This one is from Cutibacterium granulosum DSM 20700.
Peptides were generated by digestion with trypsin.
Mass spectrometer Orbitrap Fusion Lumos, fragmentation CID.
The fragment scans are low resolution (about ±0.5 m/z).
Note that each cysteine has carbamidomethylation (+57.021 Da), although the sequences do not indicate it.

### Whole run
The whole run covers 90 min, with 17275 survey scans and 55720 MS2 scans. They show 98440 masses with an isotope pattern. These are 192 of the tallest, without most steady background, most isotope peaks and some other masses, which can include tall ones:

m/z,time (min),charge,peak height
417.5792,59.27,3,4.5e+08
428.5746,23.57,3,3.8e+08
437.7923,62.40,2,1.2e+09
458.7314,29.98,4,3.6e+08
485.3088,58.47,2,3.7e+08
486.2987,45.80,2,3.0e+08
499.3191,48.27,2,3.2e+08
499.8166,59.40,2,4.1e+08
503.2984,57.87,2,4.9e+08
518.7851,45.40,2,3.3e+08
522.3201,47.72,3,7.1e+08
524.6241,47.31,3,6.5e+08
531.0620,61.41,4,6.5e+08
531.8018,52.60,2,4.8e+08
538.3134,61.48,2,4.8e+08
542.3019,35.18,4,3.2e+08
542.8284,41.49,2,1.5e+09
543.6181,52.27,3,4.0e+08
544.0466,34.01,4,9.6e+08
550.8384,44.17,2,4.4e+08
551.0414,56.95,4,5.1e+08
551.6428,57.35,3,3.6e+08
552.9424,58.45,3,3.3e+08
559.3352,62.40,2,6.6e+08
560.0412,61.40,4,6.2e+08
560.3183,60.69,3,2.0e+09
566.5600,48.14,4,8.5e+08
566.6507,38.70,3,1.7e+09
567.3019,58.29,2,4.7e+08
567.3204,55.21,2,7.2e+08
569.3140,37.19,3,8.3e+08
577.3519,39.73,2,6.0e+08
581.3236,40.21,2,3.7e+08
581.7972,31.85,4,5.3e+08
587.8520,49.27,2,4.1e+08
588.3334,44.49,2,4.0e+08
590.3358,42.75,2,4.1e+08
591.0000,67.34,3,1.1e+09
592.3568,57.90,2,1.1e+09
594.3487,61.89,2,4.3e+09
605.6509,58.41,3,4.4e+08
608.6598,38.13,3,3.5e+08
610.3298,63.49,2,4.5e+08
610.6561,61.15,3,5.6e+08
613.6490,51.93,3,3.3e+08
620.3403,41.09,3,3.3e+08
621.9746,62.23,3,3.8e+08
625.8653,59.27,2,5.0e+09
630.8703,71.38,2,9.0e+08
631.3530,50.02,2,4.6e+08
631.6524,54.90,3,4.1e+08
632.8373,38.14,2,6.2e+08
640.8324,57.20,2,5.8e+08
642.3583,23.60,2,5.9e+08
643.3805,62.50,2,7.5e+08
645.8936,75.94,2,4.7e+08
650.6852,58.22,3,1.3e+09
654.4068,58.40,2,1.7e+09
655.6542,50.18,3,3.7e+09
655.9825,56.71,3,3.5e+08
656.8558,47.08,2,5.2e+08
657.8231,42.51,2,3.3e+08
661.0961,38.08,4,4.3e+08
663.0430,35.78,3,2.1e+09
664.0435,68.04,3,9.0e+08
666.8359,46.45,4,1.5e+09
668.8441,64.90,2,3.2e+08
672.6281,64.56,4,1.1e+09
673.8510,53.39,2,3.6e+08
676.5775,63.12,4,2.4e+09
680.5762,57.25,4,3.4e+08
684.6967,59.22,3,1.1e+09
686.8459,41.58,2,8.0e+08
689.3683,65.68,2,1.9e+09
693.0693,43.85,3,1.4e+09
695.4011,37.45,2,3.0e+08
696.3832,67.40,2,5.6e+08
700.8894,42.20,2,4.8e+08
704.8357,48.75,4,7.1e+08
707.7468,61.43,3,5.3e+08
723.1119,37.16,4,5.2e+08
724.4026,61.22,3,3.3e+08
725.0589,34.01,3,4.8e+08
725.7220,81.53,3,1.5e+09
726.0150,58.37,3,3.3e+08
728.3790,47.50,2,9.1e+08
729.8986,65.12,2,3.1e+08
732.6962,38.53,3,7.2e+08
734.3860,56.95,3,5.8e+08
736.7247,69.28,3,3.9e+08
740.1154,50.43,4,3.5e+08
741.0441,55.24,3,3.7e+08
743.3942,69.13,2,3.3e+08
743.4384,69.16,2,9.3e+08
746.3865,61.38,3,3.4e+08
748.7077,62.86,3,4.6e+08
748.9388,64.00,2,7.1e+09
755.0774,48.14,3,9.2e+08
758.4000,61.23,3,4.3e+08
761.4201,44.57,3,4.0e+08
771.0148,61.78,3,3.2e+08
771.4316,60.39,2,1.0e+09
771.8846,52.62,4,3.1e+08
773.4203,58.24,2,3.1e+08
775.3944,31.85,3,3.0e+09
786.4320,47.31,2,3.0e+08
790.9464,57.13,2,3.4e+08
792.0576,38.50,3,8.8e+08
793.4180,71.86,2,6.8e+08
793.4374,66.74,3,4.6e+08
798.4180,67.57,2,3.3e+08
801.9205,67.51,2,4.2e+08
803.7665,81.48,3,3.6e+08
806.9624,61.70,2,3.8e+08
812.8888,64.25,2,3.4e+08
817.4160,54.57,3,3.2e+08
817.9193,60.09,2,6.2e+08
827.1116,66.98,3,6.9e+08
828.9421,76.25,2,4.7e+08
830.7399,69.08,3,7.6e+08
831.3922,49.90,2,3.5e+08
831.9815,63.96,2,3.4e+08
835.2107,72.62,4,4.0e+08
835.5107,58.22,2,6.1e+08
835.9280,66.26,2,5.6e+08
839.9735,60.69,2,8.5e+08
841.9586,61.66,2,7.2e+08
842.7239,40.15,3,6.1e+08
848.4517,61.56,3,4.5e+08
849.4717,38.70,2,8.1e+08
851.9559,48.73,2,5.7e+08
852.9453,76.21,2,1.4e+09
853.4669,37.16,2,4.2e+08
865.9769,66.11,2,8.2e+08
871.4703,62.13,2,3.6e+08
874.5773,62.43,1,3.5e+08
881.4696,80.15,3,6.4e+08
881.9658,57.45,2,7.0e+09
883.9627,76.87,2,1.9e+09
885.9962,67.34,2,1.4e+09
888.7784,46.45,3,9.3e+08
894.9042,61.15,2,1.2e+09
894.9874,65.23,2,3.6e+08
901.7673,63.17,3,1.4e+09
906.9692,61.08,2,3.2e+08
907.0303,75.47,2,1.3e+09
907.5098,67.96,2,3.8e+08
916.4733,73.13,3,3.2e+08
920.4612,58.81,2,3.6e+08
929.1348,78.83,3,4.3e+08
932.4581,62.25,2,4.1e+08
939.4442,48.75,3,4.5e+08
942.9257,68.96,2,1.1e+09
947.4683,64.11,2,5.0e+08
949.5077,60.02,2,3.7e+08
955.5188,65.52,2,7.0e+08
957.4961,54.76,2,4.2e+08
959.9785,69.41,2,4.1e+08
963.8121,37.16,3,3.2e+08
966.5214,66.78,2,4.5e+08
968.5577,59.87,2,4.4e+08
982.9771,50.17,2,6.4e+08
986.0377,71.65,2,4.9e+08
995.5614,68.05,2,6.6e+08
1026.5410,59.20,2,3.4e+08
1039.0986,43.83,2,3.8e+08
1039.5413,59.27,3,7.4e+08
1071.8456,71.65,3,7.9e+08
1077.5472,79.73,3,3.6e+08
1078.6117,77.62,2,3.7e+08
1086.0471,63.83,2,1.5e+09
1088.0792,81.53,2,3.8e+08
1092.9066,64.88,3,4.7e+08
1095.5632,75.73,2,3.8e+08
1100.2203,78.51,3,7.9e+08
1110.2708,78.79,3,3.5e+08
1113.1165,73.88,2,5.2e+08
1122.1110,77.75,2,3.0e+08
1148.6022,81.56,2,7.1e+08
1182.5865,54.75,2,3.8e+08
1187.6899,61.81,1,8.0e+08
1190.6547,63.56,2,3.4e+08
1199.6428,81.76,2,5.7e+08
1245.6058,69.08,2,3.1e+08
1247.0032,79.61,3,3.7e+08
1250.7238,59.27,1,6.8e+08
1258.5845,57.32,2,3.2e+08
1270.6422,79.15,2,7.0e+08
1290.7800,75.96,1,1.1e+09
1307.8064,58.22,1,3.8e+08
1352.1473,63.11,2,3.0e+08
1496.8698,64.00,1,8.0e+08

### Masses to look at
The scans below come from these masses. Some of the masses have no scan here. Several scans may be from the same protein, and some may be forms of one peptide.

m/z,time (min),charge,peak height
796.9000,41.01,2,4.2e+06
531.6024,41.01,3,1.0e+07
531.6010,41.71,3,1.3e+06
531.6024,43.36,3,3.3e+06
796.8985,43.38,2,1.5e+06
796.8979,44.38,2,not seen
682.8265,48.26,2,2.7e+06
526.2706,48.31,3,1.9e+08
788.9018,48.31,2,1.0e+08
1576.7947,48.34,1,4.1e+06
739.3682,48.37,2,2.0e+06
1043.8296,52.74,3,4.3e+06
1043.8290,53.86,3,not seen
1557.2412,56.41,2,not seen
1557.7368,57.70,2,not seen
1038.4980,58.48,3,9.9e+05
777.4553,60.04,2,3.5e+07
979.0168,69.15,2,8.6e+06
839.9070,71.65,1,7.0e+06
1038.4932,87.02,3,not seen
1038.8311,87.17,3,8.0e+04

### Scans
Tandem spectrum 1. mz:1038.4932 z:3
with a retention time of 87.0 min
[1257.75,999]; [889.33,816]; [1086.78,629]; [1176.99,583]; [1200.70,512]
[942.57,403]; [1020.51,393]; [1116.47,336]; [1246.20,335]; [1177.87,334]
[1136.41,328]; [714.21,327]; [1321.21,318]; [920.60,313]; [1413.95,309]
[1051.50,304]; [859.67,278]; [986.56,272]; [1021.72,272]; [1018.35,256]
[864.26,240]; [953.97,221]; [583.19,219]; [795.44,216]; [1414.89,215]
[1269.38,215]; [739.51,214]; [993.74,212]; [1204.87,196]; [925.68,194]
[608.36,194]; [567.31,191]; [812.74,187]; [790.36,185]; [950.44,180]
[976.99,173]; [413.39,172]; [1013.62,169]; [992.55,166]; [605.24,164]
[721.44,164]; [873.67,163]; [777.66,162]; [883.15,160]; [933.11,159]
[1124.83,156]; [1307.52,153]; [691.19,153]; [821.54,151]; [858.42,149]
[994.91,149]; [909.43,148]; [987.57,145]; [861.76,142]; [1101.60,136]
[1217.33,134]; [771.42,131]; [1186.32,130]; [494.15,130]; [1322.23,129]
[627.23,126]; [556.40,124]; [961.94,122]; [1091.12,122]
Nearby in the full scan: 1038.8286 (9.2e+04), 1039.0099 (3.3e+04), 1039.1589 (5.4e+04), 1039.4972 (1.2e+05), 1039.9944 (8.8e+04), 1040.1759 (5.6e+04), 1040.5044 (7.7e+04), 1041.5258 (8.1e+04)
First choice: GETGQQLEVACSQALQAQIDAGNVTMHTR
How sure: 90%
Source protein: Succinate dehydrogenase (sdhA, A0A9X5LTU8)
Annotation:
[1257.75,999] ?; [889.33,816] ?; [1086.78,629] y20^2; [1176.99,583] ?; [1200.70,512] y22^2
[942.57,403] b9; [1020.51,393] ?; [1116.47,336] ?; [1246.20,335] ?; [1177.87,334] ?
[1136.41,328] y21^2; [714.21,327] b7; [1321.21,318] y24^2; [920.60,313] ?; [1413.95,309] y26^2 or y13
[1051.50,304] ?; [859.67,278] ?; [986.56,272] y9; [1021.72,272] ?; [1018.35,256] ?
[864.26,240] ?; [953.97,221] ?; [583.19,219] ?; [795.44,216] ?; [1414.89,215] ?
[1269.38,215] ?; [739.51,214] ?; [993.74,212] ?; [1204.87,196] ?; [925.68,194] ?
[608.36,194] ?; [567.31,191] ?; [812.74,187] ?; [790.36,185] ?; [950.44,180] b18^2
[976.99,173] ?; [413.39,172] y3; [1013.62,169] b10; [992.55,166] ?; [605.24,164] ?
[721.44,164] b14-H2O^2; [873.67,163] ?; [777.66,162] ?; [883.15,160] ?; [933.11,159] ?
[1124.83,156] ?; [1307.52,153] ?; [691.19,153] ?; [821.54,151] ?; [858.42,149] y7
[994.91,149] ?; [909.43,148] ?; [987.57,145] y9 M+1; [861.76,142] ?; [1101.60,136] y10
[1217.33,134] ?; [771.42,131] y14^2; [1186.32,130] ?; [494.15,130] ?; [1322.23,129] ?
[627.23,126] ?; [556.40,124] ?; [961.94,122] ?; [1091.12,122] b21-H2O^2

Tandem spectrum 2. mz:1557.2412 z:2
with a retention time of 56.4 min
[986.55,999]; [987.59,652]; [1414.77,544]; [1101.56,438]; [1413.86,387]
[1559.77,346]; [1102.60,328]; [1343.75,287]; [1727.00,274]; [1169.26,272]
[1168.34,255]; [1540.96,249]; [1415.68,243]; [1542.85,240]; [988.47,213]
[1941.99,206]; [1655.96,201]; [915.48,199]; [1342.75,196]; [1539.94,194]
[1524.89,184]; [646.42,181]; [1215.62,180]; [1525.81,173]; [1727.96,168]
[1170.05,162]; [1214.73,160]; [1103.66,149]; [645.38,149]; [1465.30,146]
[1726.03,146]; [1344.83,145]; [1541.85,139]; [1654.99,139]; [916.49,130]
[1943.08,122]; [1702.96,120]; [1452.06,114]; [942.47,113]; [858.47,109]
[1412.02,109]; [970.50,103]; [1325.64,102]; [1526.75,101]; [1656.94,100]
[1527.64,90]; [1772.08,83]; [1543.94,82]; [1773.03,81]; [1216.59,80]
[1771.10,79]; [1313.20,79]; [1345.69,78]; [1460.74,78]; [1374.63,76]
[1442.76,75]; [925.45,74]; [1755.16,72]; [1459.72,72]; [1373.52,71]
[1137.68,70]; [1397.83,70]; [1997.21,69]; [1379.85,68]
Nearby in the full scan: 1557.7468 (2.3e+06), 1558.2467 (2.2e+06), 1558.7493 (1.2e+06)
The same neutral mass as scan 1, at another charge, but 31 min earlier. Shared peaks include that scan's b9, y7, y9 and y10.
First choice: GETGQQLEVACSQALQAQIDAGNVTMHTR
How sure: 90%
Source protein: Succinate dehydrogenase (sdhA, A0A9X5LTU8)
Annotation:
[986.55,999] y9; [987.59,652] y9 M+1; [1414.77,544] ?; [1101.56,438] y10; [1413.86,387] y13 or y26^2
[1559.77,346] ?; [1102.60,328] y10 M+1; [1343.75,287] ?; [1727.00,274] ?; [1169.26,272] ?
[1168.34,255] ?; [1540.96,249] ?; [1415.68,243] ?; [1542.85,240] ?; [988.47,213] ?
[1941.99,206] ?; [1655.96,201] ?; [915.48,199] y8; [1342.75,196] y12; [1539.94,194] ?
[1524.89,184] ?; [646.42,181] ?; [1215.62,180] ?; [1525.81,173] ?; [1727.96,168] ?
[1170.05,162] ?; [1214.73,160] y11; [1103.66,149] ?; [645.38,149] y5; [1465.30,146] ?
[1726.03,146] y16; [1344.83,145] ?; [1541.85,139] y14; [1654.99,139] y15; [916.49,130] y8 M+1
[1943.08,122] ?; [1702.96,120] ?; [1452.06,114] ?; [942.47,113] b9; [858.47,109] y7
[1412.02,109] ?; [970.50,103] ?; [1325.64,102] y12-NH3; [1526.75,101] ?; [1656.94,100] ?
[1527.64,90] ?; [1772.08,83] ?; [1543.94,82] ?; [1773.03,81] ?; [1216.59,80] ?
[1771.10,79] ?; [1313.20,79] ?; [1345.69,78] ?; [1460.74,78] b14 M+1; [1374.63,76] ?
[1442.76,75] b14-NH3; [925.45,74] b9-NH3; [1755.16,72] ?; [1459.72,72] b14; [1373.52,71] ?
[1137.68,70] ?; [1397.83,70] ?; [1997.21,69] ?; [1379.85,68] ?

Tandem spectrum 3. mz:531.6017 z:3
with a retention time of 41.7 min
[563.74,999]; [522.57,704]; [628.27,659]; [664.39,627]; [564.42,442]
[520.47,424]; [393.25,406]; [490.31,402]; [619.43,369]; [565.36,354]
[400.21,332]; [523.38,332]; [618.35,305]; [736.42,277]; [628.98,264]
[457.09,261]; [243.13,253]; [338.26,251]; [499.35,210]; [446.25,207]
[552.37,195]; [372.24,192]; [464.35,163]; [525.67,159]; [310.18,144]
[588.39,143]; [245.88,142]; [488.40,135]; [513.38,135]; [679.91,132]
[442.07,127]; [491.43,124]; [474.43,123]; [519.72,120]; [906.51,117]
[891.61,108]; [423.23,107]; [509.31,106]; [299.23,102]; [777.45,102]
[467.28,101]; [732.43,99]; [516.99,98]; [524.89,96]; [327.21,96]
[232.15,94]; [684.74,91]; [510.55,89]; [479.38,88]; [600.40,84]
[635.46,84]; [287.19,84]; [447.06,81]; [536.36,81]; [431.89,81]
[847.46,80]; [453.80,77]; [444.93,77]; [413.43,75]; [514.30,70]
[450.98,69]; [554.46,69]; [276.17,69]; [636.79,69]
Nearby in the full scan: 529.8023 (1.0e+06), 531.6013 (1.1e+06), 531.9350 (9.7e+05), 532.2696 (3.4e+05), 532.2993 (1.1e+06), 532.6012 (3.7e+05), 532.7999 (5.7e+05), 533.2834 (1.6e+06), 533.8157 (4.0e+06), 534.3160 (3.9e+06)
First choice: VIDHM[Oxidation]YSIGAPFAR
How sure: 98%
Source protein: Succinate dehydrogenase (sdhA, A0A9X5LTU8)
Annotation:
[563.74,999] ?; [522.57,704] ?; [628.27,659] ?; [664.39,627] ?; [564.42,442] ?
[520.47,424] ?; [393.25,406] y3; [490.31,402] y4; [619.43,369] ?; [565.36,354] ?
[400.21,332] ?; [523.38,332] ?; [618.35,305] y6; [736.42,277] ?; [628.98,264] ?
[457.09,261] ?; [243.13,253] ?; [338.26,251] ?; [499.35,210] ?; [446.25,207] ?
[552.37,195] b10^2; [372.24,192] ?; [464.35,163] ?; [525.67,159] precursor-H2O^3; [310.18,144] ?
[588.39,143] ?; [245.88,142] y4^2 or y2; [488.40,135] b8^2; [513.38,135] ?; [679.91,132] ?
[442.07,127] ?; [491.43,124] ?; [474.43,123] ?; [519.72,120] ?; [906.51,117] ?
[891.61,108] ?; [423.23,107] ?; [509.31,106] ?; [299.23,102] ?; [777.45,102] ?
[467.28,101] ?; [732.43,99] ?; [516.99,98] b9^2; [524.89,96] ?; [327.21,96] ?
[232.15,94] ?; [684.74,91] ?; [510.55,89] ?; [479.38,88] b8-H2O^2; [600.40,84] ?
[635.46,84] ?; [287.19,84] ?; [447.06,81] ?; [536.36,81] ?; [431.89,81] b7^2
[847.46,80] ?; [453.80,77] ?; [444.93,77] ?; [413.43,75] ?; [514.30,70] ?
[450.98,69] ?; [554.46,69] ?; [276.17,69] ?; [636.79,69] ?

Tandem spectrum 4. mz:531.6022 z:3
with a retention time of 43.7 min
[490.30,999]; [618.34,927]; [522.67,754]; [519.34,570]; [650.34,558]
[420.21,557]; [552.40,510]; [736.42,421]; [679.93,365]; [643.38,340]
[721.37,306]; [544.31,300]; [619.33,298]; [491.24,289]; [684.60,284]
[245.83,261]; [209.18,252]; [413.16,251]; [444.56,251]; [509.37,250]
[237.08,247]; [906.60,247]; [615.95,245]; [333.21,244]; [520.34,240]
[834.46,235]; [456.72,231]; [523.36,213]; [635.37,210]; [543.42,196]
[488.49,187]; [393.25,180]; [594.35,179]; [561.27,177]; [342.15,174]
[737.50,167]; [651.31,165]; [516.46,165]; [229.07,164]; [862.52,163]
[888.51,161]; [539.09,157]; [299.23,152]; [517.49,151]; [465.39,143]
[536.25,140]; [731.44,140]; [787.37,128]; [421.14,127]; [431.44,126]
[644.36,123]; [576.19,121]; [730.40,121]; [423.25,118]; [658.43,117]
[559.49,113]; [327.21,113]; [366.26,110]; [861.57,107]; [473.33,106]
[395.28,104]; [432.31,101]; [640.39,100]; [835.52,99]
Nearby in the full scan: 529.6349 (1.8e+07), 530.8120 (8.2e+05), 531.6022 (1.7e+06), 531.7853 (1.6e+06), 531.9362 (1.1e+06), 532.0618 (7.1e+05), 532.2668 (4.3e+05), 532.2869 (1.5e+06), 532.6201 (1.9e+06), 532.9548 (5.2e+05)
Same precursor as scan 3, but 2 min later. The peaks in common include that scan's b8^2, b10^2, y3, y4 and y6.
First choice: VIDHM[Oxidation]YSIGAPFAR
How sure: 99%
Source protein: Succinate dehydrogenase (sdhA, A0A9X5LTU8)
Annotation:
[490.30,999] y4; [618.34,927] y6; [522.67,754] ?; [519.34,570] ?; [650.34,558] ?
[420.21,557] ?; [552.40,510] b10^2; [736.42,421] ?; [679.93,365] ?; [643.38,340] ?
[721.37,306] ?; [544.31,300] ?; [619.33,298] y6 M+1; [491.24,289] ?; [684.60,284] ?
[245.83,261] ?; [209.18,252] ?; [413.16,251] ?; [444.56,251] ?; [509.37,250] ?
[237.08,247] ?; [906.60,247] ?; [615.95,245] ?; [333.21,244] ?; [520.34,240] ?
[834.46,235] ?; [456.72,231] ?; [523.36,213] ?; [635.37,210] ?; [543.42,196] ?
[488.49,187] b8^2; [393.25,180] y3; [594.35,179] b5-H2O; [561.27,177] y5; [342.15,174] ?
[737.50,167] ?; [651.31,165] ?; [516.46,165] ?; [229.07,164] ?; [862.52,163] b7
[888.51,161] ?; [539.09,157] ?; [299.23,152] ?; [517.49,151] ?; [465.39,143] b4
[536.25,140] ?; [731.44,140] y7; [787.37,128] ?; [421.14,127] ?; [431.44,126] ?
[644.36,123] ?; [576.19,121] ?; [730.40,121] ?; [423.25,118] ?; [658.43,117] ?
[559.49,113] ?; [327.21,113] ?; [366.26,110] y7^2; [861.57,107] ?; [473.33,106] ?
[395.28,104] ?; [432.31,101] ?; [640.39,100] ?; [835.52,99] ?

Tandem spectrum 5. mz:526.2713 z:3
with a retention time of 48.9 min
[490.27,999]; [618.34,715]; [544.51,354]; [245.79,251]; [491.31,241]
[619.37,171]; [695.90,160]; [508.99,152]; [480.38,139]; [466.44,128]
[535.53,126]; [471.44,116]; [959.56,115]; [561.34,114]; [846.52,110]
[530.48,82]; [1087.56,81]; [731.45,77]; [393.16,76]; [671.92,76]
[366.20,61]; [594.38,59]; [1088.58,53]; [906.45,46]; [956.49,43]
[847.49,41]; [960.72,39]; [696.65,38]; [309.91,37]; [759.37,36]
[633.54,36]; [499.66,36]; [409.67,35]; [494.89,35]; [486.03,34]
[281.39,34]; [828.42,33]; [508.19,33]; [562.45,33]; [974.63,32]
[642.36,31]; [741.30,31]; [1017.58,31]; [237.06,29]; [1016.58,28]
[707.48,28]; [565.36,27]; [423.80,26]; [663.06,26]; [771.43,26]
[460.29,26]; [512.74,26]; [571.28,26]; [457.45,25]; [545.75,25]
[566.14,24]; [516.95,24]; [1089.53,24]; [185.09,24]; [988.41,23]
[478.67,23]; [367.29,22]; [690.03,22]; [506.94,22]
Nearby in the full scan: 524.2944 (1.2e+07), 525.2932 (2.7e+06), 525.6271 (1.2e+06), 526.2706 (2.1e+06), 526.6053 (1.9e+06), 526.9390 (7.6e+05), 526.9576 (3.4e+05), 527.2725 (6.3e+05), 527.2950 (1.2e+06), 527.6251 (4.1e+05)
Compared with scan 3, this peptide measures about 15.99 Da lighter. Shared peaks include that scan's y3, y4 and y6. Shifted by that mass, divided by the ion's charge: scan 3's b7^2 to 423.80, b8^2 to 480.38, b9^2 to 508.99, b10^2 to 544.51.
First choice: VIDHMYSIGAPFAR
How sure: 99%
Source protein: Succinate dehydrogenase (sdhA, A0A9X5LTU8)
Annotation:
[490.27,999] y4; [618.34,715] y6; [544.51,354] b10^2; [245.79,251] y4^2; [491.31,241] ?
[619.37,171] y6 M+1; [695.90,160] ?; [508.99,152] b9^2; [480.38,139] b8^2; [466.44,128] ?
[535.53,126] b10-H2O^2; [471.44,116] b8-H2O^2; [959.56,115] b8; [561.34,114] y5; [846.52,110] b7
[530.48,82] ?; [1087.56,81] b10; [731.45,77] y7; [393.16,76] y3; [671.92,76] ?
[366.20,61] y7^2; [594.38,59] ?; [1088.58,53] b10 M+1; [906.45,46] ?; [956.49,43] ?
[847.49,41] b7 M+1; [960.72,39] b8 M+1; [696.65,38] ?; [309.91,37] ?; [759.37,36] b6
[633.54,36] ?; [499.66,36] ?; [409.67,35] y8^2; [494.89,35] ?; [486.03,34] ?
[281.39,34] ?; [828.42,33] b7-H2O; [508.19,33] ?; [562.45,33] y5 M+1; [974.63,32] ?
[642.36,31] ?; [741.30,31] ?; [1017.58,31] ?; [237.06,29] ?; [1016.58,28] b9
[707.48,28] ?; [565.36,27] ?; [423.80,26] b7^2; [663.06,26] ?; [771.43,26] ?
[460.29,26] ?; [512.74,26] ?; [571.28,26] ?; [457.45,25] ?; [545.75,25] ?
[566.14,24] ?; [516.95,24] ?; [1089.53,24] ?; [185.09,24] a2; [988.41,23] ?
[478.67,23] ?; [367.29,22] ?; [690.03,22] ?; [506.94,22] ?

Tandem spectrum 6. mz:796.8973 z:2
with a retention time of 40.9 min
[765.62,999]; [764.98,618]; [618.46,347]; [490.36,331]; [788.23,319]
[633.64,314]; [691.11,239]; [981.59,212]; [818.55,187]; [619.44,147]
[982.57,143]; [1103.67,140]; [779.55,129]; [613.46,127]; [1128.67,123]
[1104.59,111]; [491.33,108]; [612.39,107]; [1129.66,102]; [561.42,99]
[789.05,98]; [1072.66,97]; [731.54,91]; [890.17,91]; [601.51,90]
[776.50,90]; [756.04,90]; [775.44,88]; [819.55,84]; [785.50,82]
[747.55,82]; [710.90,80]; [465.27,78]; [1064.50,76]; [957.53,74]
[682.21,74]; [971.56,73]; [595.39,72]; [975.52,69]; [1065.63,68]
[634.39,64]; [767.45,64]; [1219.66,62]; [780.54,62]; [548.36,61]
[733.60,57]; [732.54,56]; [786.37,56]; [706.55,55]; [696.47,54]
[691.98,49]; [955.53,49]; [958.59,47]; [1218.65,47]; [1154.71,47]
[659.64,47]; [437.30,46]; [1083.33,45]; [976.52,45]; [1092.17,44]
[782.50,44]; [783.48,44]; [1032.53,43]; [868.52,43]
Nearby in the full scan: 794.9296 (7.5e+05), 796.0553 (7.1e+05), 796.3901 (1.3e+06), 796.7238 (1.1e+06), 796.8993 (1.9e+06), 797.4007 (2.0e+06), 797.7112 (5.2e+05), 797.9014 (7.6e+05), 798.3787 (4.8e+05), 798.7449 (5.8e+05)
The same neutral mass as scan 4, at another charge, but 3 min earlier. Recurring here: scan 4's b4, y4, y5, y6 and y7.
First choice: VIDHM[Oxidation]YSIGAPFAR
How sure: 99%
Source protein: Succinate dehydrogenase (sdhA, A0A9X5LTU8)
Annotation:
[765.62,999] ?; [764.98,618] ?; [618.46,347] y6; [490.36,331] y4; [788.23,319] precursor-H2O^2
[633.64,314] y11^2; [691.11,239] y12^2; [981.59,212] y9; [818.55,187] y8; [619.44,147] y6 M+1
[982.57,143] y9 M+1; [1103.67,140] b10; [779.55,129] ?; [613.46,127] ?; [1128.67,123] y10
[1104.59,111] b10 M+1; [491.33,108] y4 M+1; [612.39,107] b5; [1129.66,102] y10 M+1; [561.42,99] y5
[789.05,98] ?; [1072.66,97] ?; [731.54,91] y7; [890.17,91] ?; [601.51,90] ?
[776.50,90] ?; [756.04,90] ?; [775.44,88] b6; [819.55,84] y8 M+1; [785.50,82] ?
[747.55,82] y13^2 or a6; [710.90,80] ?; [465.27,78] b4; [1064.50,76] ?; [957.53,74] b8-H2O
[682.21,74] ?; [971.56,73] ?; [595.39,72] b5-NH3; [975.52,69] b8; [1065.63,68] ?
[634.39,64] ?; [767.45,64] ?; [1219.66,62] ?; [780.54,62] ?; [548.36,61] ?
[733.60,57] ?; [732.54,56] y7 M+1; [786.37,56] ?; [706.55,55] ?; [696.47,54] ?
[691.98,49] ?; [955.53,49] ?; [958.59,47] b8-H2O M+1; [1218.65,47] ?; [1154.71,47] ?
[659.64,47] ?; [437.30,46] a4; [1083.33,45] ?; [976.52,45] b8 M+1; [1092.17,44] ?
[782.50,44] ?; [783.48,44] ?; [1032.53,43] b9; [868.52,43] ?

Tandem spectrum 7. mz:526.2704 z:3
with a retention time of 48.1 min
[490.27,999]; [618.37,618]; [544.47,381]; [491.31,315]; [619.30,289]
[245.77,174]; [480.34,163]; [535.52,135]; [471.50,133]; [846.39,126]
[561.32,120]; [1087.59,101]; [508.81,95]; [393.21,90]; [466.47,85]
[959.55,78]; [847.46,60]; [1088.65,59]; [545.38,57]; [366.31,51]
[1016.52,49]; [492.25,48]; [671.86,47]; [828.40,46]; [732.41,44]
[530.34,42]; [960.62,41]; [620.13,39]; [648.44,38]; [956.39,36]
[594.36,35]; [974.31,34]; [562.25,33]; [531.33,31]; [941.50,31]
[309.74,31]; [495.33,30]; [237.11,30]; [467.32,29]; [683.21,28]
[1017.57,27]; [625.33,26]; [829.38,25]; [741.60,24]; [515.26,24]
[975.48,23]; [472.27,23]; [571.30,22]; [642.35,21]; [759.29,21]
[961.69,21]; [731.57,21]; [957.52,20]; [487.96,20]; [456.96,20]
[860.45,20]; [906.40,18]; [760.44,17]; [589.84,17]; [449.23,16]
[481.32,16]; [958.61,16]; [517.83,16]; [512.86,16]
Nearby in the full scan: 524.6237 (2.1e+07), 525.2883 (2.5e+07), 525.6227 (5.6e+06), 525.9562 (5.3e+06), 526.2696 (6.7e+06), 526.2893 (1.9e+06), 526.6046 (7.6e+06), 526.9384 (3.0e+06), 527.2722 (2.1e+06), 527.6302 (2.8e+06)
Same precursor as scan 5. Recurring here: scan 5's b10^2, y3, y4, y4^2, y5, y6, y7 and y7^2.
First choice: VIDHMYSIGAPFAR
How sure: 99%
Source protein: Succinate dehydrogenase (sdhA, A0A9X5LTU8)
Annotation:
[490.27,999] y4; [618.37,618] y6; [544.47,381] b10^2; [491.31,315] ?; [619.30,289] y6 M+1
[245.77,174] y4^2; [480.34,163] b8^2; [535.52,135] b10-H2O^2; [471.50,133] b8-H2O^2; [846.39,126] b7
[561.32,120] y5; [1087.59,101] b10; [508.81,95] b9^2; [393.21,90] y3; [466.47,85] ?
[959.55,78] b8; [847.46,60] b7 M+1; [1088.65,59] b10 M+1; [545.38,57] ?; [366.31,51] y7^2
[1016.52,49] b9; [492.25,48] ?; [671.86,47] ?; [828.40,46] b7-H2O; [732.41,44] ?
[530.34,42] ?; [960.62,41] b8 M+1; [620.13,39] ?; [648.44,38] ?; [956.39,36] ?
[594.36,35] ?; [974.31,34] ?; [562.25,33] y5 M+1; [531.33,31] ?; [941.50,31] b8-H2O
[309.74,31] y6^2; [495.33,30] ?; [237.11,30] ?; [467.32,29] ?; [683.21,28] ?
[1017.57,27] b9 M+1; [625.33,26] y11^2; [829.38,25] b7-H2O M+1; [741.60,24] ?; [515.26,24] ?
[975.48,23] ?; [472.27,23] ?; [571.30,22] ?; [642.35,21] ?; [759.29,21] b6
[961.69,21] ?; [731.57,21] y7; [957.52,20] ?; [487.96,20] ?; [456.96,20] ?
[860.45,20] ?; [906.40,18] ?; [760.44,17] ?; [589.84,17] ?; [449.23,16] ?
[481.32,16] ?; [958.61,16] ?; [517.83,16] ?; [512.86,16] ?

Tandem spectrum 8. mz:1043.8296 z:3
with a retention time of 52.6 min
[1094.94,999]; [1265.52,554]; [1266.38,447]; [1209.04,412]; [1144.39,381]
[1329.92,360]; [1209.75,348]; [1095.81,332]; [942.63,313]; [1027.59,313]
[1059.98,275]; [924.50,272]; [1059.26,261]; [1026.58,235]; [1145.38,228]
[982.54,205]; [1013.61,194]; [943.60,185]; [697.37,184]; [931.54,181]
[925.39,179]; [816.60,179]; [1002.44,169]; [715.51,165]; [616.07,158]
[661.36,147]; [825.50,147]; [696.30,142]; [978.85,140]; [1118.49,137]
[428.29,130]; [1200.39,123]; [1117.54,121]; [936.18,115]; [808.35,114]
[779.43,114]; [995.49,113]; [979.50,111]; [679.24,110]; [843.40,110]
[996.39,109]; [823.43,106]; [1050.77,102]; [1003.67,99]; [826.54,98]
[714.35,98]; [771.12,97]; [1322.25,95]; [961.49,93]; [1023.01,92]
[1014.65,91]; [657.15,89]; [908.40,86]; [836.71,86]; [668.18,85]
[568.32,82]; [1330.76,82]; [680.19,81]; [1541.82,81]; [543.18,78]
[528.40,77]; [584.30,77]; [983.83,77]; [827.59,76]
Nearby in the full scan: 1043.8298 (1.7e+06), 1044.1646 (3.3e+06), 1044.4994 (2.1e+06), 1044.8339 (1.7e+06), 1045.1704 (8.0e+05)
Against scan 2, the neutral mass is about 16.00 Da heavier. Recurring here: that scan's b9. Moved by the same mass: scan 2's y5 to 661.36, y8 to 931.54, y9 to 1002.44, y10 to 1117.54.
First choice: GETGQQLEVACSQALQAQIDAGNVTM[Oxidation]HTR
How sure: 99%
Source protein: Succinate dehydrogenase (sdhA, A0A9X5LTU8)
Annotation:
[1094.94,999] y20^2; [1265.52,554] y23^2; [1266.38,447] ?; [1209.04,412] y22^2; [1144.39,381] y21^2
[1329.92,360] ?; [1209.75,348] ?; [1095.81,332] ?; [942.63,313] b9; [1027.59,313] ?
[1059.98,275] ?; [924.50,272] b9-H2O; [1059.26,261] y19^2; [1026.58,235] ?; [1145.38,228] ?
[982.54,205] ?; [1013.61,194] b10; [943.60,185] b9 M+1; [697.37,184] b7-NH3; [931.54,181] y8
[925.39,179] b9-H2O M+1; [816.60,179] ?; [1002.44,169] y9; [715.51,165] y13^2; [616.07,158] y11^2
[661.36,147] y5; [825.50,147] b8-H2O; [696.30,142] ?; [978.85,140] ?; [1118.49,137] ?
[428.29,130] ?; [1200.39,123] ?; [1117.54,121] y10; [936.18,115] ?; [808.35,114] ?
[779.43,114] y14^2; [995.49,113] b10-H2O; [979.50,111] ?; [679.24,110] ?; [843.40,110] b8
[996.39,109] ?; [823.43,106] ?; [1050.77,102] ?; [1003.67,99] ?; [826.54,98] b8-H2O M+1
[714.35,98] b7; [771.12,97] ?; [1322.25,95] ?; [961.49,93] ?; [1023.01,92] ?
[1014.65,91] b10 M+1; [657.15,89] ?; [908.40,86] ?; [836.71,86] ?; [668.18,85] ?
[568.32,82] ?; [1330.76,82] ?; [680.19,81] ?; [1541.82,81] ?; [543.18,78] y4-NH3
[528.40,77] ?; [584.30,77] b6-NH3; [983.83,77] ?; [827.59,76] ?

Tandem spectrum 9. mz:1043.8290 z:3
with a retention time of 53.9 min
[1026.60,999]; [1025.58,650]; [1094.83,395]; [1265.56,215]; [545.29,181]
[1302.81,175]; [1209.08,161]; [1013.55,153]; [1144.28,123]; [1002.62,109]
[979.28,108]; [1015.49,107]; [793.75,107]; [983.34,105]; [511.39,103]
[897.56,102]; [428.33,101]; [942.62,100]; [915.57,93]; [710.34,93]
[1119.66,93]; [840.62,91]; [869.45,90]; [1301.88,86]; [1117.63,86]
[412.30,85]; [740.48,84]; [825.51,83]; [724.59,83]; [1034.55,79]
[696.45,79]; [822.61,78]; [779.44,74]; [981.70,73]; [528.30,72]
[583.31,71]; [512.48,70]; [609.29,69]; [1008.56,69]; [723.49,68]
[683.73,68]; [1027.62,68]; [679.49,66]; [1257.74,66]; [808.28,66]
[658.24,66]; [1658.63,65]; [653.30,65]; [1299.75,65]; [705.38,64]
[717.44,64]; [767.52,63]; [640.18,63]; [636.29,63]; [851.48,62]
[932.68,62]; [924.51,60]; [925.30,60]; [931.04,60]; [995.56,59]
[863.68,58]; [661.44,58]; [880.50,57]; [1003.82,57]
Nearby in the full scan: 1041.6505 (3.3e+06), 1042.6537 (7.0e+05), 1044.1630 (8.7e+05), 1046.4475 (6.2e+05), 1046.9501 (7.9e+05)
The same precursor as scan 8. Shared peaks include scan 8's b10, y5, y9, y10, y14^2, y20^2, y21^2 and y23^2.
First choice: GETGQQLEVACSQALQAQIDAGNVTM[Oxidation]HTR
How sure: 90%
Source protein: Succinate dehydrogenase (sdhA, A0A9X5LTU8)
Annotation:
[1026.60,999] ?; [1025.58,650] ?; [1094.83,395] y20^2; [1265.56,215] y23^2; [545.29,181] ?
[1302.81,175] ?; [1209.08,161] ?; [1013.55,153] b10; [1144.28,123] y21^2; [1002.62,109] y9
[979.28,108] y18^2; [1015.49,107] ?; [793.75,107] ?; [983.34,105] ?; [511.39,103] ?
[897.56,102] ?; [428.33,101] ?; [942.62,100] b9; [915.57,93] ?; [710.34,93] ?
[1119.66,93] b22-H2O^2; [840.62,91] ?; [869.45,90] ?; [1301.88,86] ?; [1117.63,86] y10
[412.30,85] ?; [740.48,84] ?; [825.51,83] b8-H2O; [724.59,83] ?; [1034.55,79] ?
[696.45,79] b7-H2O; [822.61,78] ?; [779.44,74] y14^2; [981.70,73] ?; [528.30,72] ?
[583.31,71] b6-H2O; [512.48,70] ?; [609.29,69] ?; [1008.56,69] ?; [723.49,68] ?
[683.73,68] ?; [1027.62,68] ?; [679.49,66] ?; [1257.74,66] ?; [808.28,66] ?
[658.24,66] ?; [1658.63,65] ?; [653.30,65] y18^3; [1299.75,65] ?; [705.38,64] ?
[717.44,64] ?; [767.52,63] ?; [640.18,63] ?; [636.29,63] ?; [851.48,62] ?
[932.68,62] ?; [924.51,60] b9-H2O; [925.30,60] ?; [931.04,60] ?; [995.56,59] b10-H2O
[863.68,58] ?; [661.44,58] y5; [880.50,57] ?; [1003.82,57] y9 M+1

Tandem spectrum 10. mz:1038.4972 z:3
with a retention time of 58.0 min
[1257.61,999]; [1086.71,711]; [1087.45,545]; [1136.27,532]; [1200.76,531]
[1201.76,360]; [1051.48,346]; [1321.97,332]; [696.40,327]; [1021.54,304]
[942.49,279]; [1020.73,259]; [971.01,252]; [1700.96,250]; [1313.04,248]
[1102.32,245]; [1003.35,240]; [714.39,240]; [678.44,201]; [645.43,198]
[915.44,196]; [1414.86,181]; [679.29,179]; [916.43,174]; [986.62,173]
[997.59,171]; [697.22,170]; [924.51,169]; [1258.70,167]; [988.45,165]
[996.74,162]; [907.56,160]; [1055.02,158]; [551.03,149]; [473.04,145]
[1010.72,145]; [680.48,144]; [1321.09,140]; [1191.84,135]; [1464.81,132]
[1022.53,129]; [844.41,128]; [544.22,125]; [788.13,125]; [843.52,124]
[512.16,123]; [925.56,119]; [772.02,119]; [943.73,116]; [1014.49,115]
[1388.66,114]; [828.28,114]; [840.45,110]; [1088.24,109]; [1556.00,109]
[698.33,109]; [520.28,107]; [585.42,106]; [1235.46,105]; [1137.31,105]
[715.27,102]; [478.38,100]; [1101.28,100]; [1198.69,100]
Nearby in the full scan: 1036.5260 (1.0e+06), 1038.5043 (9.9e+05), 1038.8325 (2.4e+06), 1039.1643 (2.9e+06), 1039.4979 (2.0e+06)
Same neutral mass as scan 2, in a different charge state, but 2 min later. Recurring here: scan 2's b9, y5, y8 and y9.
First choice: GETGQQLEVACSQALQAQIDAGNVTMHTR
How sure: 99%
Source protein: Succinate dehydrogenase (sdhA, A0A9X5LTU8)
Annotation:
[1257.61,999] y23^2; [1086.71,711] y20^2; [1087.45,545] ?; [1136.27,532] y21^2; [1200.76,531] y22^2
[1201.76,360] ?; [1051.48,346] y19^2; [1321.97,332] ?; [696.40,327] b7-H2O; [1021.54,304] ?
[942.49,279] b9; [1020.73,259] ?; [971.01,252] y18^2; [1700.96,250] b16; [1313.04,248] ?
[1102.32,245] ?; [1003.35,240] ?; [714.39,240] b7; [678.44,201] ?; [645.43,198] y5
[915.44,196] y8; [1414.86,181] ?; [679.29,179] ?; [916.43,174] ?; [986.62,173] y9
[997.59,171] ?; [697.22,170] b7-H2O M+1; [924.51,169] b9-H2O; [1258.70,167] ?; [988.45,165] ?
[996.74,162] ?; [907.56,160] ?; [1055.02,158] ?; [551.03,149] ?; [473.04,145] ?
[1010.72,145] ?; [680.48,144] ?; [1321.09,140] y24^2; [1191.84,135] ?; [1464.81,132] ?
[1022.53,129] ?; [844.41,128] ?; [544.22,125] y4; [788.13,125] ?; [843.52,124] b8
[512.16,123] ?; [925.56,119] b9-H2O M+1; [772.02,119] ?; [943.73,116] ?; [1014.49,115] ?
[1388.66,114] b13; [828.28,114] y15^2; [840.45,110] y7-H2O; [1088.24,109] ?; [1556.00,109] ?
[698.33,109] ?; [520.28,107] ?; [585.42,106] ?; [1235.46,105] b24^2; [1137.31,105] ?
[715.27,102] b7 M+1; [478.38,100] ?; [1101.28,100] ?; [1198.69,100] ?

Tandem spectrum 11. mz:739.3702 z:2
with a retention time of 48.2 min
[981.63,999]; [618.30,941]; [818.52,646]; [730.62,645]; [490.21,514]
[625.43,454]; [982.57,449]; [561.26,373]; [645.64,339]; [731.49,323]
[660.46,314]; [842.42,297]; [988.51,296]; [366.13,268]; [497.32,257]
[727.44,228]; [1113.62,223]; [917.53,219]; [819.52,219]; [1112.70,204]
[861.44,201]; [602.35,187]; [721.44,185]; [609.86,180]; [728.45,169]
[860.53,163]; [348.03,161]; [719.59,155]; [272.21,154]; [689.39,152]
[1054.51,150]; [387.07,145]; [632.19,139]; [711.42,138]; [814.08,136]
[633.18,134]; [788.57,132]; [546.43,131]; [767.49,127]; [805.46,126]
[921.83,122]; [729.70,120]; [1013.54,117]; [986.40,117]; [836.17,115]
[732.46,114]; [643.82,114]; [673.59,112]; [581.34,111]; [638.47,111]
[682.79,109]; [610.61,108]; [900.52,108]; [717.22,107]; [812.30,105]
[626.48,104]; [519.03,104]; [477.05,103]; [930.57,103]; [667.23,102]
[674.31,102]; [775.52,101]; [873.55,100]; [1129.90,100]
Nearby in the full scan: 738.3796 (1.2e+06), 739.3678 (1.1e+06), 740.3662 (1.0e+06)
Compared with scan 7, the neutral mass is about 99.06 Da lighter. Shared peaks include scan 7's y4, y5, y6, y7 and y11^2. Shifted by that mass: scan 7's b6 to 660.46 (b5 here), b8 to 860.53 (b7 here), b9 to 917.53 (b8 here), b10 to 988.51 (b9 here).
First choice: IDHMYSIGAPFAR
How sure: 99%
Source protein: Succinate dehydrogenase (sdhA, A0A9X5LTU8)
Annotation:
[981.63,999] y9; [618.30,941] y6; [818.52,646] y8; [730.62,645] precursor-H2O^2; [490.21,514] y4
[625.43,454] y11^2; [982.57,449] y9 M+1; [561.26,373] y5; [645.64,339] ?; [731.49,323] y7
[660.46,314] b5; [842.42,297] b7-H2O; [988.51,296] b9; [366.13,268] b3; [497.32,257] b4
[727.44,228] ?; [1113.62,223] ?; [917.53,219] b8; [819.52,219] y8 M+1; [1112.70,204] y10
[861.44,201] ?; [602.35,187] ?; [721.44,185] ?; [609.86,180] ?; [728.45,169] ?
[860.53,163] b7; [348.03,161] ?; [719.59,155] ?; [272.21,154] ?; [689.39,152] ?
[1054.51,150] ?; [387.07,145] ?; [632.19,139] ?; [711.42,138] ?; [814.08,136] ?
[633.18,134] ?; [788.57,132] ?; [546.43,131] ?; [767.49,127] ?; [805.46,126] ?
[921.83,122] ?; [729.70,120] ?; [1013.54,117] ?; [986.40,117] ?; [836.17,115] ?
[732.46,114] y7 M+1; [643.82,114] ?; [673.59,112] ?; [581.34,111] ?; [638.47,111] ?
[682.79,109] ?; [610.61,108] ?; [900.52,108] ?; [717.22,107] ?; [812.30,105] ?
[626.48,104] ?; [519.03,104] ?; [477.05,103] ?; [930.57,103] ?; [667.23,102] ?
[674.31,102] ?; [775.52,101] ?; [873.55,100] ?; [1129.90,100] ?

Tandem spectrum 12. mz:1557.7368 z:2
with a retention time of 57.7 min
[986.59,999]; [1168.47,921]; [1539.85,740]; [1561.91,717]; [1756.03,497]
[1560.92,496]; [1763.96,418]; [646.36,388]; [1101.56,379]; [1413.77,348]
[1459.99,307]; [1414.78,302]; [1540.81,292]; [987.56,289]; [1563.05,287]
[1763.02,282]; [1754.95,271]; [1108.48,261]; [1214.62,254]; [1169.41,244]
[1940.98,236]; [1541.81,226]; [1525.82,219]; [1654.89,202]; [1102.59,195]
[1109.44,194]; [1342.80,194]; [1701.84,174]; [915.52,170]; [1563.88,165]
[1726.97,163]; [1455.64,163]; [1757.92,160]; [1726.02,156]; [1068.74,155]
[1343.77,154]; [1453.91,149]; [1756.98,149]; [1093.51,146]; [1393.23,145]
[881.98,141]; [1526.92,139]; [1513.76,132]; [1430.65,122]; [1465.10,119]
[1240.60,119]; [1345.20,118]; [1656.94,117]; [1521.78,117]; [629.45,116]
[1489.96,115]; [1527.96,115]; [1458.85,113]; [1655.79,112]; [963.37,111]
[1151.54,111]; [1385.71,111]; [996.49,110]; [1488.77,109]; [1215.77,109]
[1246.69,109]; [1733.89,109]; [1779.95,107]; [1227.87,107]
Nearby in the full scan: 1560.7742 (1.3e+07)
First choice: GETGQ[Deamidated]QLEVACSQALQAQIDAGNVTMHTR
How sure: 40%
Also possible: GETGQQ[Deamidated]LEVACSQALQAQIDAGNVTMHTR, 40%; GETGQQLEVACSQ[Deamidated]ALQAQIDAGNVTMHTR, 5%
Source protein: Succinate dehydrogenase (sdhA, A0A9X5LTU8)
Annotation (top candidate):
[986.59,999] y9; [1168.47,921] ?; [1539.85,740] ?; [1561.91,717] ?; [1756.03,497] ?
[1560.92,496] ?; [1763.96,418] ?; [646.36,388] ?; [1101.56,379] y10; [1413.77,348] y13
[1459.99,307] ?; [1414.78,302] y13 M+1; [1540.81,292] ?; [987.56,289] y9 M+1; [1563.05,287] ?
[1763.02,282] ?; [1754.95,271] ?; [1108.48,261] ?; [1214.62,254] y11; [1169.41,244] ?
[1940.98,236] y18; [1541.81,226] y14; [1525.82,219] ?; [1654.89,202] y15; [1102.59,195] y10 M+1
[1109.44,194] ?; [1342.80,194] y12; [1701.84,174] b16; [915.52,170] y8; [1563.88,165] ?
[1726.97,163] y16 M+1; [1455.64,163] ?; [1757.92,160] ?; [1726.02,156] y16; [1068.74,155] ?
[1343.77,154] y12 M+1; [1453.91,149] ?; [1756.98,149] ?; [1093.51,146] ?; [1393.23,145] ?
[881.98,141] ?; [1526.92,139] ?; [1513.76,132] ?; [1430.65,122] ?; [1465.10,119] ?
[1240.60,119] ?; [1345.20,118] ?; [1656.94,117] ?; [1521.78,117] ?; [629.45,116] ?
[1489.96,115] ?; [1527.96,115] ?; [1458.85,113] ?; [1655.79,112] y15 M+1; [963.37,111] ?
[1151.54,111] ?; [1385.71,111] y25^2; [996.49,110] b10-H2O; [1488.77,109] ?; [1215.77,109] y11 M+1
[1246.69,109] ?; [1733.89,109] ?; [1779.95,107] ?; [1227.87,107] ?

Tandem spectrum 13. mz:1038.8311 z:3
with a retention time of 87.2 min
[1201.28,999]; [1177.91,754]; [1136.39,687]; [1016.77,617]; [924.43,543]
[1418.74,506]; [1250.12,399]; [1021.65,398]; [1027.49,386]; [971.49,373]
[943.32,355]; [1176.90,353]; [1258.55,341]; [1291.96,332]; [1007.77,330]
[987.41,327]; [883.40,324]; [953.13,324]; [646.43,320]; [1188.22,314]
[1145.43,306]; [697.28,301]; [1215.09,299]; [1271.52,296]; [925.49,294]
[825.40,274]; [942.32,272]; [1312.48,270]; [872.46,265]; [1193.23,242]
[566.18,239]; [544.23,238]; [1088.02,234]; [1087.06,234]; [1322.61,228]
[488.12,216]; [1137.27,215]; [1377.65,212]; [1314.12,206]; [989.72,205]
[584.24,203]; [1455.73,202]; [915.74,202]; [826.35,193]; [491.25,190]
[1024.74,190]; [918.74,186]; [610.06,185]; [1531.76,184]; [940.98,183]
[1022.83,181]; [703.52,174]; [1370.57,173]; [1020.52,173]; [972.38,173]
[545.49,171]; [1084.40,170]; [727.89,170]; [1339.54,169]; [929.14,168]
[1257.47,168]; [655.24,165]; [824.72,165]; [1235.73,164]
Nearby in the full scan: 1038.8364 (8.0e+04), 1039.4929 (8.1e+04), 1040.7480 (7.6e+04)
First choice: GETGQQLEVACSQALQAQIDAGN[Deamidated]VTMHTR
How sure: 35%
Also possible: GETGQQLEVACSQALQ[Deamidated]AQIDAGNVTMHTR, 25%; GETGQQLEVACSQALQAQ[Deamidated]IDAGNVTMHTR, 15%; GETGQQLEVACSQ[Deamidated]ALQAQIDAGNVTMHTR, 10%
The fragments leave the site open.
Source protein: Succinate dehydrogenase (sdhA, A0A9X5LTU8)
Annotation (top candidate):
[1201.28,999] y22^2; [1177.91,754] ?; [1136.39,687] y21^2; [1016.77,617] ?; [924.43,543] y25^3 or b9-H2O
[1418.74,506] ?; [1250.12,399] ?; [1021.65,398] ?; [1027.49,386] ?; [971.49,373] y18^2
[943.32,355] y26^3; [1176.90,353] ?; [1258.55,341] ?; [1291.96,332] ?; [1007.77,330] ?
[987.41,327] y9; [883.40,324] ?; [953.13,324] ?; [646.43,320] ?; [1188.22,314] ?
[1145.43,306] ?; [697.28,301] ?; [1215.09,299] ?; [1271.52,296] ?; [925.49,294] ?
[825.40,274] b8-H2O; [942.32,272] b9; [1312.48,270] ?; [872.46,265] ?; [1193.23,242] ?
[566.18,239] ?; [544.23,238] y4; [1088.02,234] ?; [1087.06,234] y20^2; [1322.61,228] ?
[488.12,216] ?; [1137.27,215] ?; [1377.65,212] ?; [1314.12,206] ?; [989.72,205] ?
[584.24,203] b6-NH3; [1455.73,202] ?; [915.74,202] ?; [826.35,193] ?; [491.25,190] ?
[1024.74,190] ?; [918.74,186] ?; [610.06,185] ?; [1531.76,184] ?; [940.98,183] ?
[1022.83,181] ?; [703.52,174] ?; [1370.57,173] b13-H2O; [1020.52,173] ?; [972.38,173] ?
[545.49,171] ?; [1084.40,170] y10-H2O; [727.89,170] ?; [1339.54,169] ?; [929.14,168] ?
[1257.47,168] y23^2; [655.24,165] ?; [824.72,165] ?; [1235.73,164] b24^2

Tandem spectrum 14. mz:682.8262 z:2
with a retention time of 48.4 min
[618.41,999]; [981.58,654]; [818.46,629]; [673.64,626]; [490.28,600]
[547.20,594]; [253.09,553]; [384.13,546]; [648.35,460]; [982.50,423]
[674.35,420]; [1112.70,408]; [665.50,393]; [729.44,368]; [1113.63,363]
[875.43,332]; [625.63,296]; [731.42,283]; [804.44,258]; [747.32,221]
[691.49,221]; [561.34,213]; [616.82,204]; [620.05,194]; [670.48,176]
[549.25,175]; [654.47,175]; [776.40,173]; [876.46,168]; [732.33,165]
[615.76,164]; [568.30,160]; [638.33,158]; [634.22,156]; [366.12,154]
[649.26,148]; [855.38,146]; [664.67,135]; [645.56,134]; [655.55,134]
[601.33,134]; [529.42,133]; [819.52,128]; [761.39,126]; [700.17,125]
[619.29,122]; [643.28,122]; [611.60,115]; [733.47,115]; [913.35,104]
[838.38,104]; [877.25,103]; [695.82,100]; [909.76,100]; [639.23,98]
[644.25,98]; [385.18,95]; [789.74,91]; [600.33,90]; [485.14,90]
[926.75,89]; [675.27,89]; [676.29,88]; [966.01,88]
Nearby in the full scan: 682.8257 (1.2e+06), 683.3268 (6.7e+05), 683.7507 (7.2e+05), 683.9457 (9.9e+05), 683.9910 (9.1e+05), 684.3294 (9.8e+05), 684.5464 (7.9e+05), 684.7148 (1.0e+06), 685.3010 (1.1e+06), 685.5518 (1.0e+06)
Against scan 11, this peptide measures about 113.09 Da lighter. The peaks in common include scan 11's y4, y5, y6, y7, y8, y9 and y10. Moved by the same mass: scan 11's b3 to 253.09 (b2 here), b4 to 384.13 (b3 here), b5 to 547.20 (b4 here), b7 to 747.32 (b6 here), b8 to 804.44 (b7 here).
First choice: DHMYSIGAPFAR
How sure: 99%
Source protein: Succinate dehydrogenase (sdhA, A0A9X5LTU8)
Annotation:
[618.41,999] y6; [981.58,654] y9; [818.46,629] y8; [673.64,626] precursor-H2O^2; [490.28,600] y4
[547.20,594] b4; [253.09,553] b2; [384.13,546] b3; [648.35,460] ?; [982.50,423] y9 M+1
[674.35,420] ?; [1112.70,408] y10; [665.50,393] ?; [729.44,368] ?; [1113.63,363] y10 M+1
[875.43,332] b8; [625.63,296] ?; [731.42,283] y7; [804.44,258] b7; [747.32,221] b6
[691.49,221] ?; [561.34,213] y5; [616.82,204] ?; [620.05,194] ?; [670.48,176] ?
[549.25,175] ?; [654.47,175] ?; [776.40,173] a7; [876.46,168] b8 M+1; [732.33,165] y7 M+1
[615.76,164] ?; [568.30,160] ?; [638.33,158] ?; [634.22,156] b5; [366.12,154] b3-H2O
[649.26,148] ?; [855.38,146] ?; [664.67,135] ?; [645.56,134] ?; [655.55,134] ?
[601.33,134] y6-NH3; [529.42,133] ?; [819.52,128] y8 M+1; [761.39,126] ?; [700.17,125] ?
[619.29,122] y6 M+1; [643.28,122] ?; [611.60,115] ?; [733.47,115] ?; [913.35,104] ?
[838.38,104] ?; [877.25,103] ?; [695.82,100] ?; [909.76,100] ?; [639.23,98] ?
[644.25,98] ?; [385.18,95] b3 M+1; [789.74,91] ?; [600.33,90] ?; [485.14,90] ?
[926.75,89] ?; [675.27,89] ?; [676.29,88] ?; [966.01,88] ?

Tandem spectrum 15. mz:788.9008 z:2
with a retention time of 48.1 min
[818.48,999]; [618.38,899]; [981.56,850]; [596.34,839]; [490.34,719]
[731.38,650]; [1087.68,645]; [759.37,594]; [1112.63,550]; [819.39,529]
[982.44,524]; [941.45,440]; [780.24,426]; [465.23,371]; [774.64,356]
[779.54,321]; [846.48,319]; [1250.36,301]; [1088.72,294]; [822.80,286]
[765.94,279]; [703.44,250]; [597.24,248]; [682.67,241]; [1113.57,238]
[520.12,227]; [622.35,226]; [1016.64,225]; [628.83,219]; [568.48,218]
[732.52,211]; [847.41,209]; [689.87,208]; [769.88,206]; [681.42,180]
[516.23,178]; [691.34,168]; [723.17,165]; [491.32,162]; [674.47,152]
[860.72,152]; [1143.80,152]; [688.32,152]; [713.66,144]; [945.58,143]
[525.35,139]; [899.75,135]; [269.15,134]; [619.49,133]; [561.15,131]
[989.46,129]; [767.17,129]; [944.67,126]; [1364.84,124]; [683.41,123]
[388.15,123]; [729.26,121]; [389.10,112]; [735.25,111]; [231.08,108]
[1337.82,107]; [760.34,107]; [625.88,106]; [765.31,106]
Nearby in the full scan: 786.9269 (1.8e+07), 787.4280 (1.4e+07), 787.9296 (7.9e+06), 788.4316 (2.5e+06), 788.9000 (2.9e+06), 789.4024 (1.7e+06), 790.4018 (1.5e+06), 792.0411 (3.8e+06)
Same neutral mass as scan 7, in a different charge state and at about the same time. The peaks in common include scan 7's b6, b7, b9, b10, y4, y6 and y7.
First choice: VIDHMYSIGAPFAR
How sure: 99%
Source protein: Succinate dehydrogenase (sdhA, A0A9X5LTU8)
Annotation:
[818.48,999] y8; [618.38,899] y6; [981.56,850] y9; [596.34,839] b5; [490.34,719] y4
[731.38,650] y7; [1087.68,645] b10; [759.37,594] b6; [1112.63,550] y10; [819.39,529] y8 M+1
[982.44,524] y9 M+1; [941.45,440] b8-H2O; [780.24,426] precursor-H2O^2; [465.23,371] b4; [774.64,356] ?
[779.54,321] ?; [846.48,319] b7; [1250.36,301] ?; [1088.72,294] b10 M+1; [822.80,286] ?
[765.94,279] ?; [703.44,250] ?; [597.24,248] b5 M+1; [682.67,241] ?; [1113.57,238] y10 M+1
[520.12,227] ?; [622.35,226] ?; [1016.64,225] b9; [628.83,219] ?; [568.48,218] ?
[732.52,211] y7 M+1; [847.41,209] b7 M+1; [689.87,208] ?; [769.88,206] ?; [681.42,180] ?
[516.23,178] ?; [691.34,168] ?; [723.17,165] ?; [491.32,162] ?; [674.47,152] ?
[860.72,152] ?; [1143.80,152] ?; [688.32,152] ?; [713.66,144] ?; [945.58,143] ?
[525.35,139] ?; [899.75,135] ?; [269.15,134] ?; [619.49,133] y6 M+1; [561.15,131] ?
[989.46,129] ?; [767.17,129] ?; [944.67,126] ?; [1364.84,124] ?; [683.41,123] ?
[388.15,123] ?; [729.26,121] ?; [389.10,112] ?; [735.25,111] ?; [231.08,108] ?
[1337.82,107] ?; [760.34,107] b6 M+1; [625.88,106] ?; [765.31,106] ?

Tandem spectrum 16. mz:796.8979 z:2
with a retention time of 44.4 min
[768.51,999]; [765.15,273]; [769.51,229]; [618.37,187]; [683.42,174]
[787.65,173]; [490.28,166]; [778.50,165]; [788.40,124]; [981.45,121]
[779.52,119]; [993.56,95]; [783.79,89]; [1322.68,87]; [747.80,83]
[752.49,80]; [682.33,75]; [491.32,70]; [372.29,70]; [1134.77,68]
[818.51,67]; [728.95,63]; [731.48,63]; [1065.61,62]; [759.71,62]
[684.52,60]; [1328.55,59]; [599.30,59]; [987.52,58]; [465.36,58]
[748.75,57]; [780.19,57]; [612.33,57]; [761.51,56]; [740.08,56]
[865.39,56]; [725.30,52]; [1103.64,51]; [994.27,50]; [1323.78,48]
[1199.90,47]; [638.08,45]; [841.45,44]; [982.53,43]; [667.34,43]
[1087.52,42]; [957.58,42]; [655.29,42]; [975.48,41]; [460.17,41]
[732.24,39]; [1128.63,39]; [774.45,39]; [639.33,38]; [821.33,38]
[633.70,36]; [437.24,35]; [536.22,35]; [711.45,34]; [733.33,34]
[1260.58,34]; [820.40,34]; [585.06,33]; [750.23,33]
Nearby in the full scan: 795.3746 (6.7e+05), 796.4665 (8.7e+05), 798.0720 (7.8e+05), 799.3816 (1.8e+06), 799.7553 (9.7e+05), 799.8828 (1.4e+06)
The same precursor as scan 6, but 3 min later. Shared peaks include that scan's b8, b10, y4, y6, y7, y8, y9 and y10.
First choice: VIDHM[Oxidation]YSIGAPFAR
How sure: 99%
Source protein: Succinate dehydrogenase (sdhA, A0A9X5LTU8)
Annotation:
[768.51,999] ?; [765.15,273] ?; [769.51,229] ?; [618.37,187] y6; [683.42,174] ?
[787.65,173] precursor-H2O^2; [490.28,166] y4; [778.50,165] ?; [788.40,124] ?; [981.45,121] y9
[779.52,119] ?; [993.56,95] ?; [783.79,89] ?; [1322.68,87] ?; [747.80,83] y13^2
[752.49,80] ?; [682.33,75] ?; [491.32,70] ?; [372.29,70] ?; [1134.77,68] ?
[818.51,67] y8; [728.95,63] ?; [731.48,63] y7; [1065.61,62] ?; [759.71,62] ?
[684.52,60] ?; [1328.55,59] ?; [599.30,59] ?; [987.52,58] ?; [465.36,58] b4
[748.75,57] ?; [780.19,57] ?; [612.33,57] b5; [761.51,56] ?; [740.08,56] ?
[865.39,56] ?; [725.30,52] ?; [1103.64,51] b10; [994.27,50] ?; [1323.78,48] ?
[1199.90,47] ?; [638.08,45] ?; [841.45,44] ?; [982.53,43] y9 M+1; [667.34,43] ?
[1087.52,42] ?; [957.58,42] b8-H2O; [655.29,42] ?; [975.48,41] b8; [460.17,41] ?
[732.24,39] ?; [1128.63,39] y10; [774.45,39] ?; [639.33,38] ?; [821.33,38] ?
[633.70,36] ?; [437.24,35] a4; [536.22,35] ?; [711.45,34] ?; [733.33,34] ?
[1260.58,34] ?; [820.40,34] ?; [585.06,33] ?; [750.23,33] ?

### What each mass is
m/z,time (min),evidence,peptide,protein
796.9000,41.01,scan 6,VIDHM[Oxidation]YSIGAPFAR,sdhA
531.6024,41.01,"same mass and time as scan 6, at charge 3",VIDHM[Oxidation]YSIGAPFAR,sdhA
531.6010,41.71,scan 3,VIDHM[Oxidation]YSIGAPFAR,sdhA
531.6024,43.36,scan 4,VIDHM[Oxidation]YSIGAPFAR,sdhA
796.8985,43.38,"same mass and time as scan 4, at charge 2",VIDHM[Oxidation]YSIGAPFAR,sdhA
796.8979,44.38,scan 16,VIDHM[Oxidation]YSIGAPFAR,sdhA
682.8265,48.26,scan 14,DHMYSIGAPFAR,sdhA
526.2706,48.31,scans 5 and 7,VIDHMYSIGAPFAR,sdhA
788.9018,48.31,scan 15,VIDHMYSIGAPFAR,sdhA
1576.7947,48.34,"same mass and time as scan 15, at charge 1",VIDHMYSIGAPFAR,sdhA
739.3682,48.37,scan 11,IDHMYSIGAPFAR,sdhA
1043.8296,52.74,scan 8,GETGQQLEVACSQALQAQIDAGNVTM[Oxidation]HTR,sdhA
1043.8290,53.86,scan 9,GETGQQLEVACSQALQAQIDAGNVTM[Oxidation]HTR,sdhA
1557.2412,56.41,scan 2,GETGQQLEVACSQALQAQIDAGNVTMHTR,sdhA
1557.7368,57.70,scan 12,GETGQ[Deamidated]QLEVACSQALQAQIDAGNVTMHTR (uncertain),sdhA
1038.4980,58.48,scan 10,GETGQQLEVACSQALQAQIDAGNVTMHTR,sdhA
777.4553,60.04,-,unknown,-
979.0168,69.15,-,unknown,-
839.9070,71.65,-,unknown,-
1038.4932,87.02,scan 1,GETGQQLEVACSQALQAQIDAGNVTMHTR,sdhA
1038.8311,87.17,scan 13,GETGQQLEVACSQALQAQIDAGN[Deamidated]VTMHTR (site uncertain),sdhA

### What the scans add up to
- Scans 1, 2, 3, 4, 5, 6, 7, 8, 9, 10, 11, 12, 13, 14, 15 and 16: 4 peptides of Succinate dehydrogenase (sdhA, A0A9X5LTU8). These scans cover residues 136-149 and 173-201 of its 650 residues.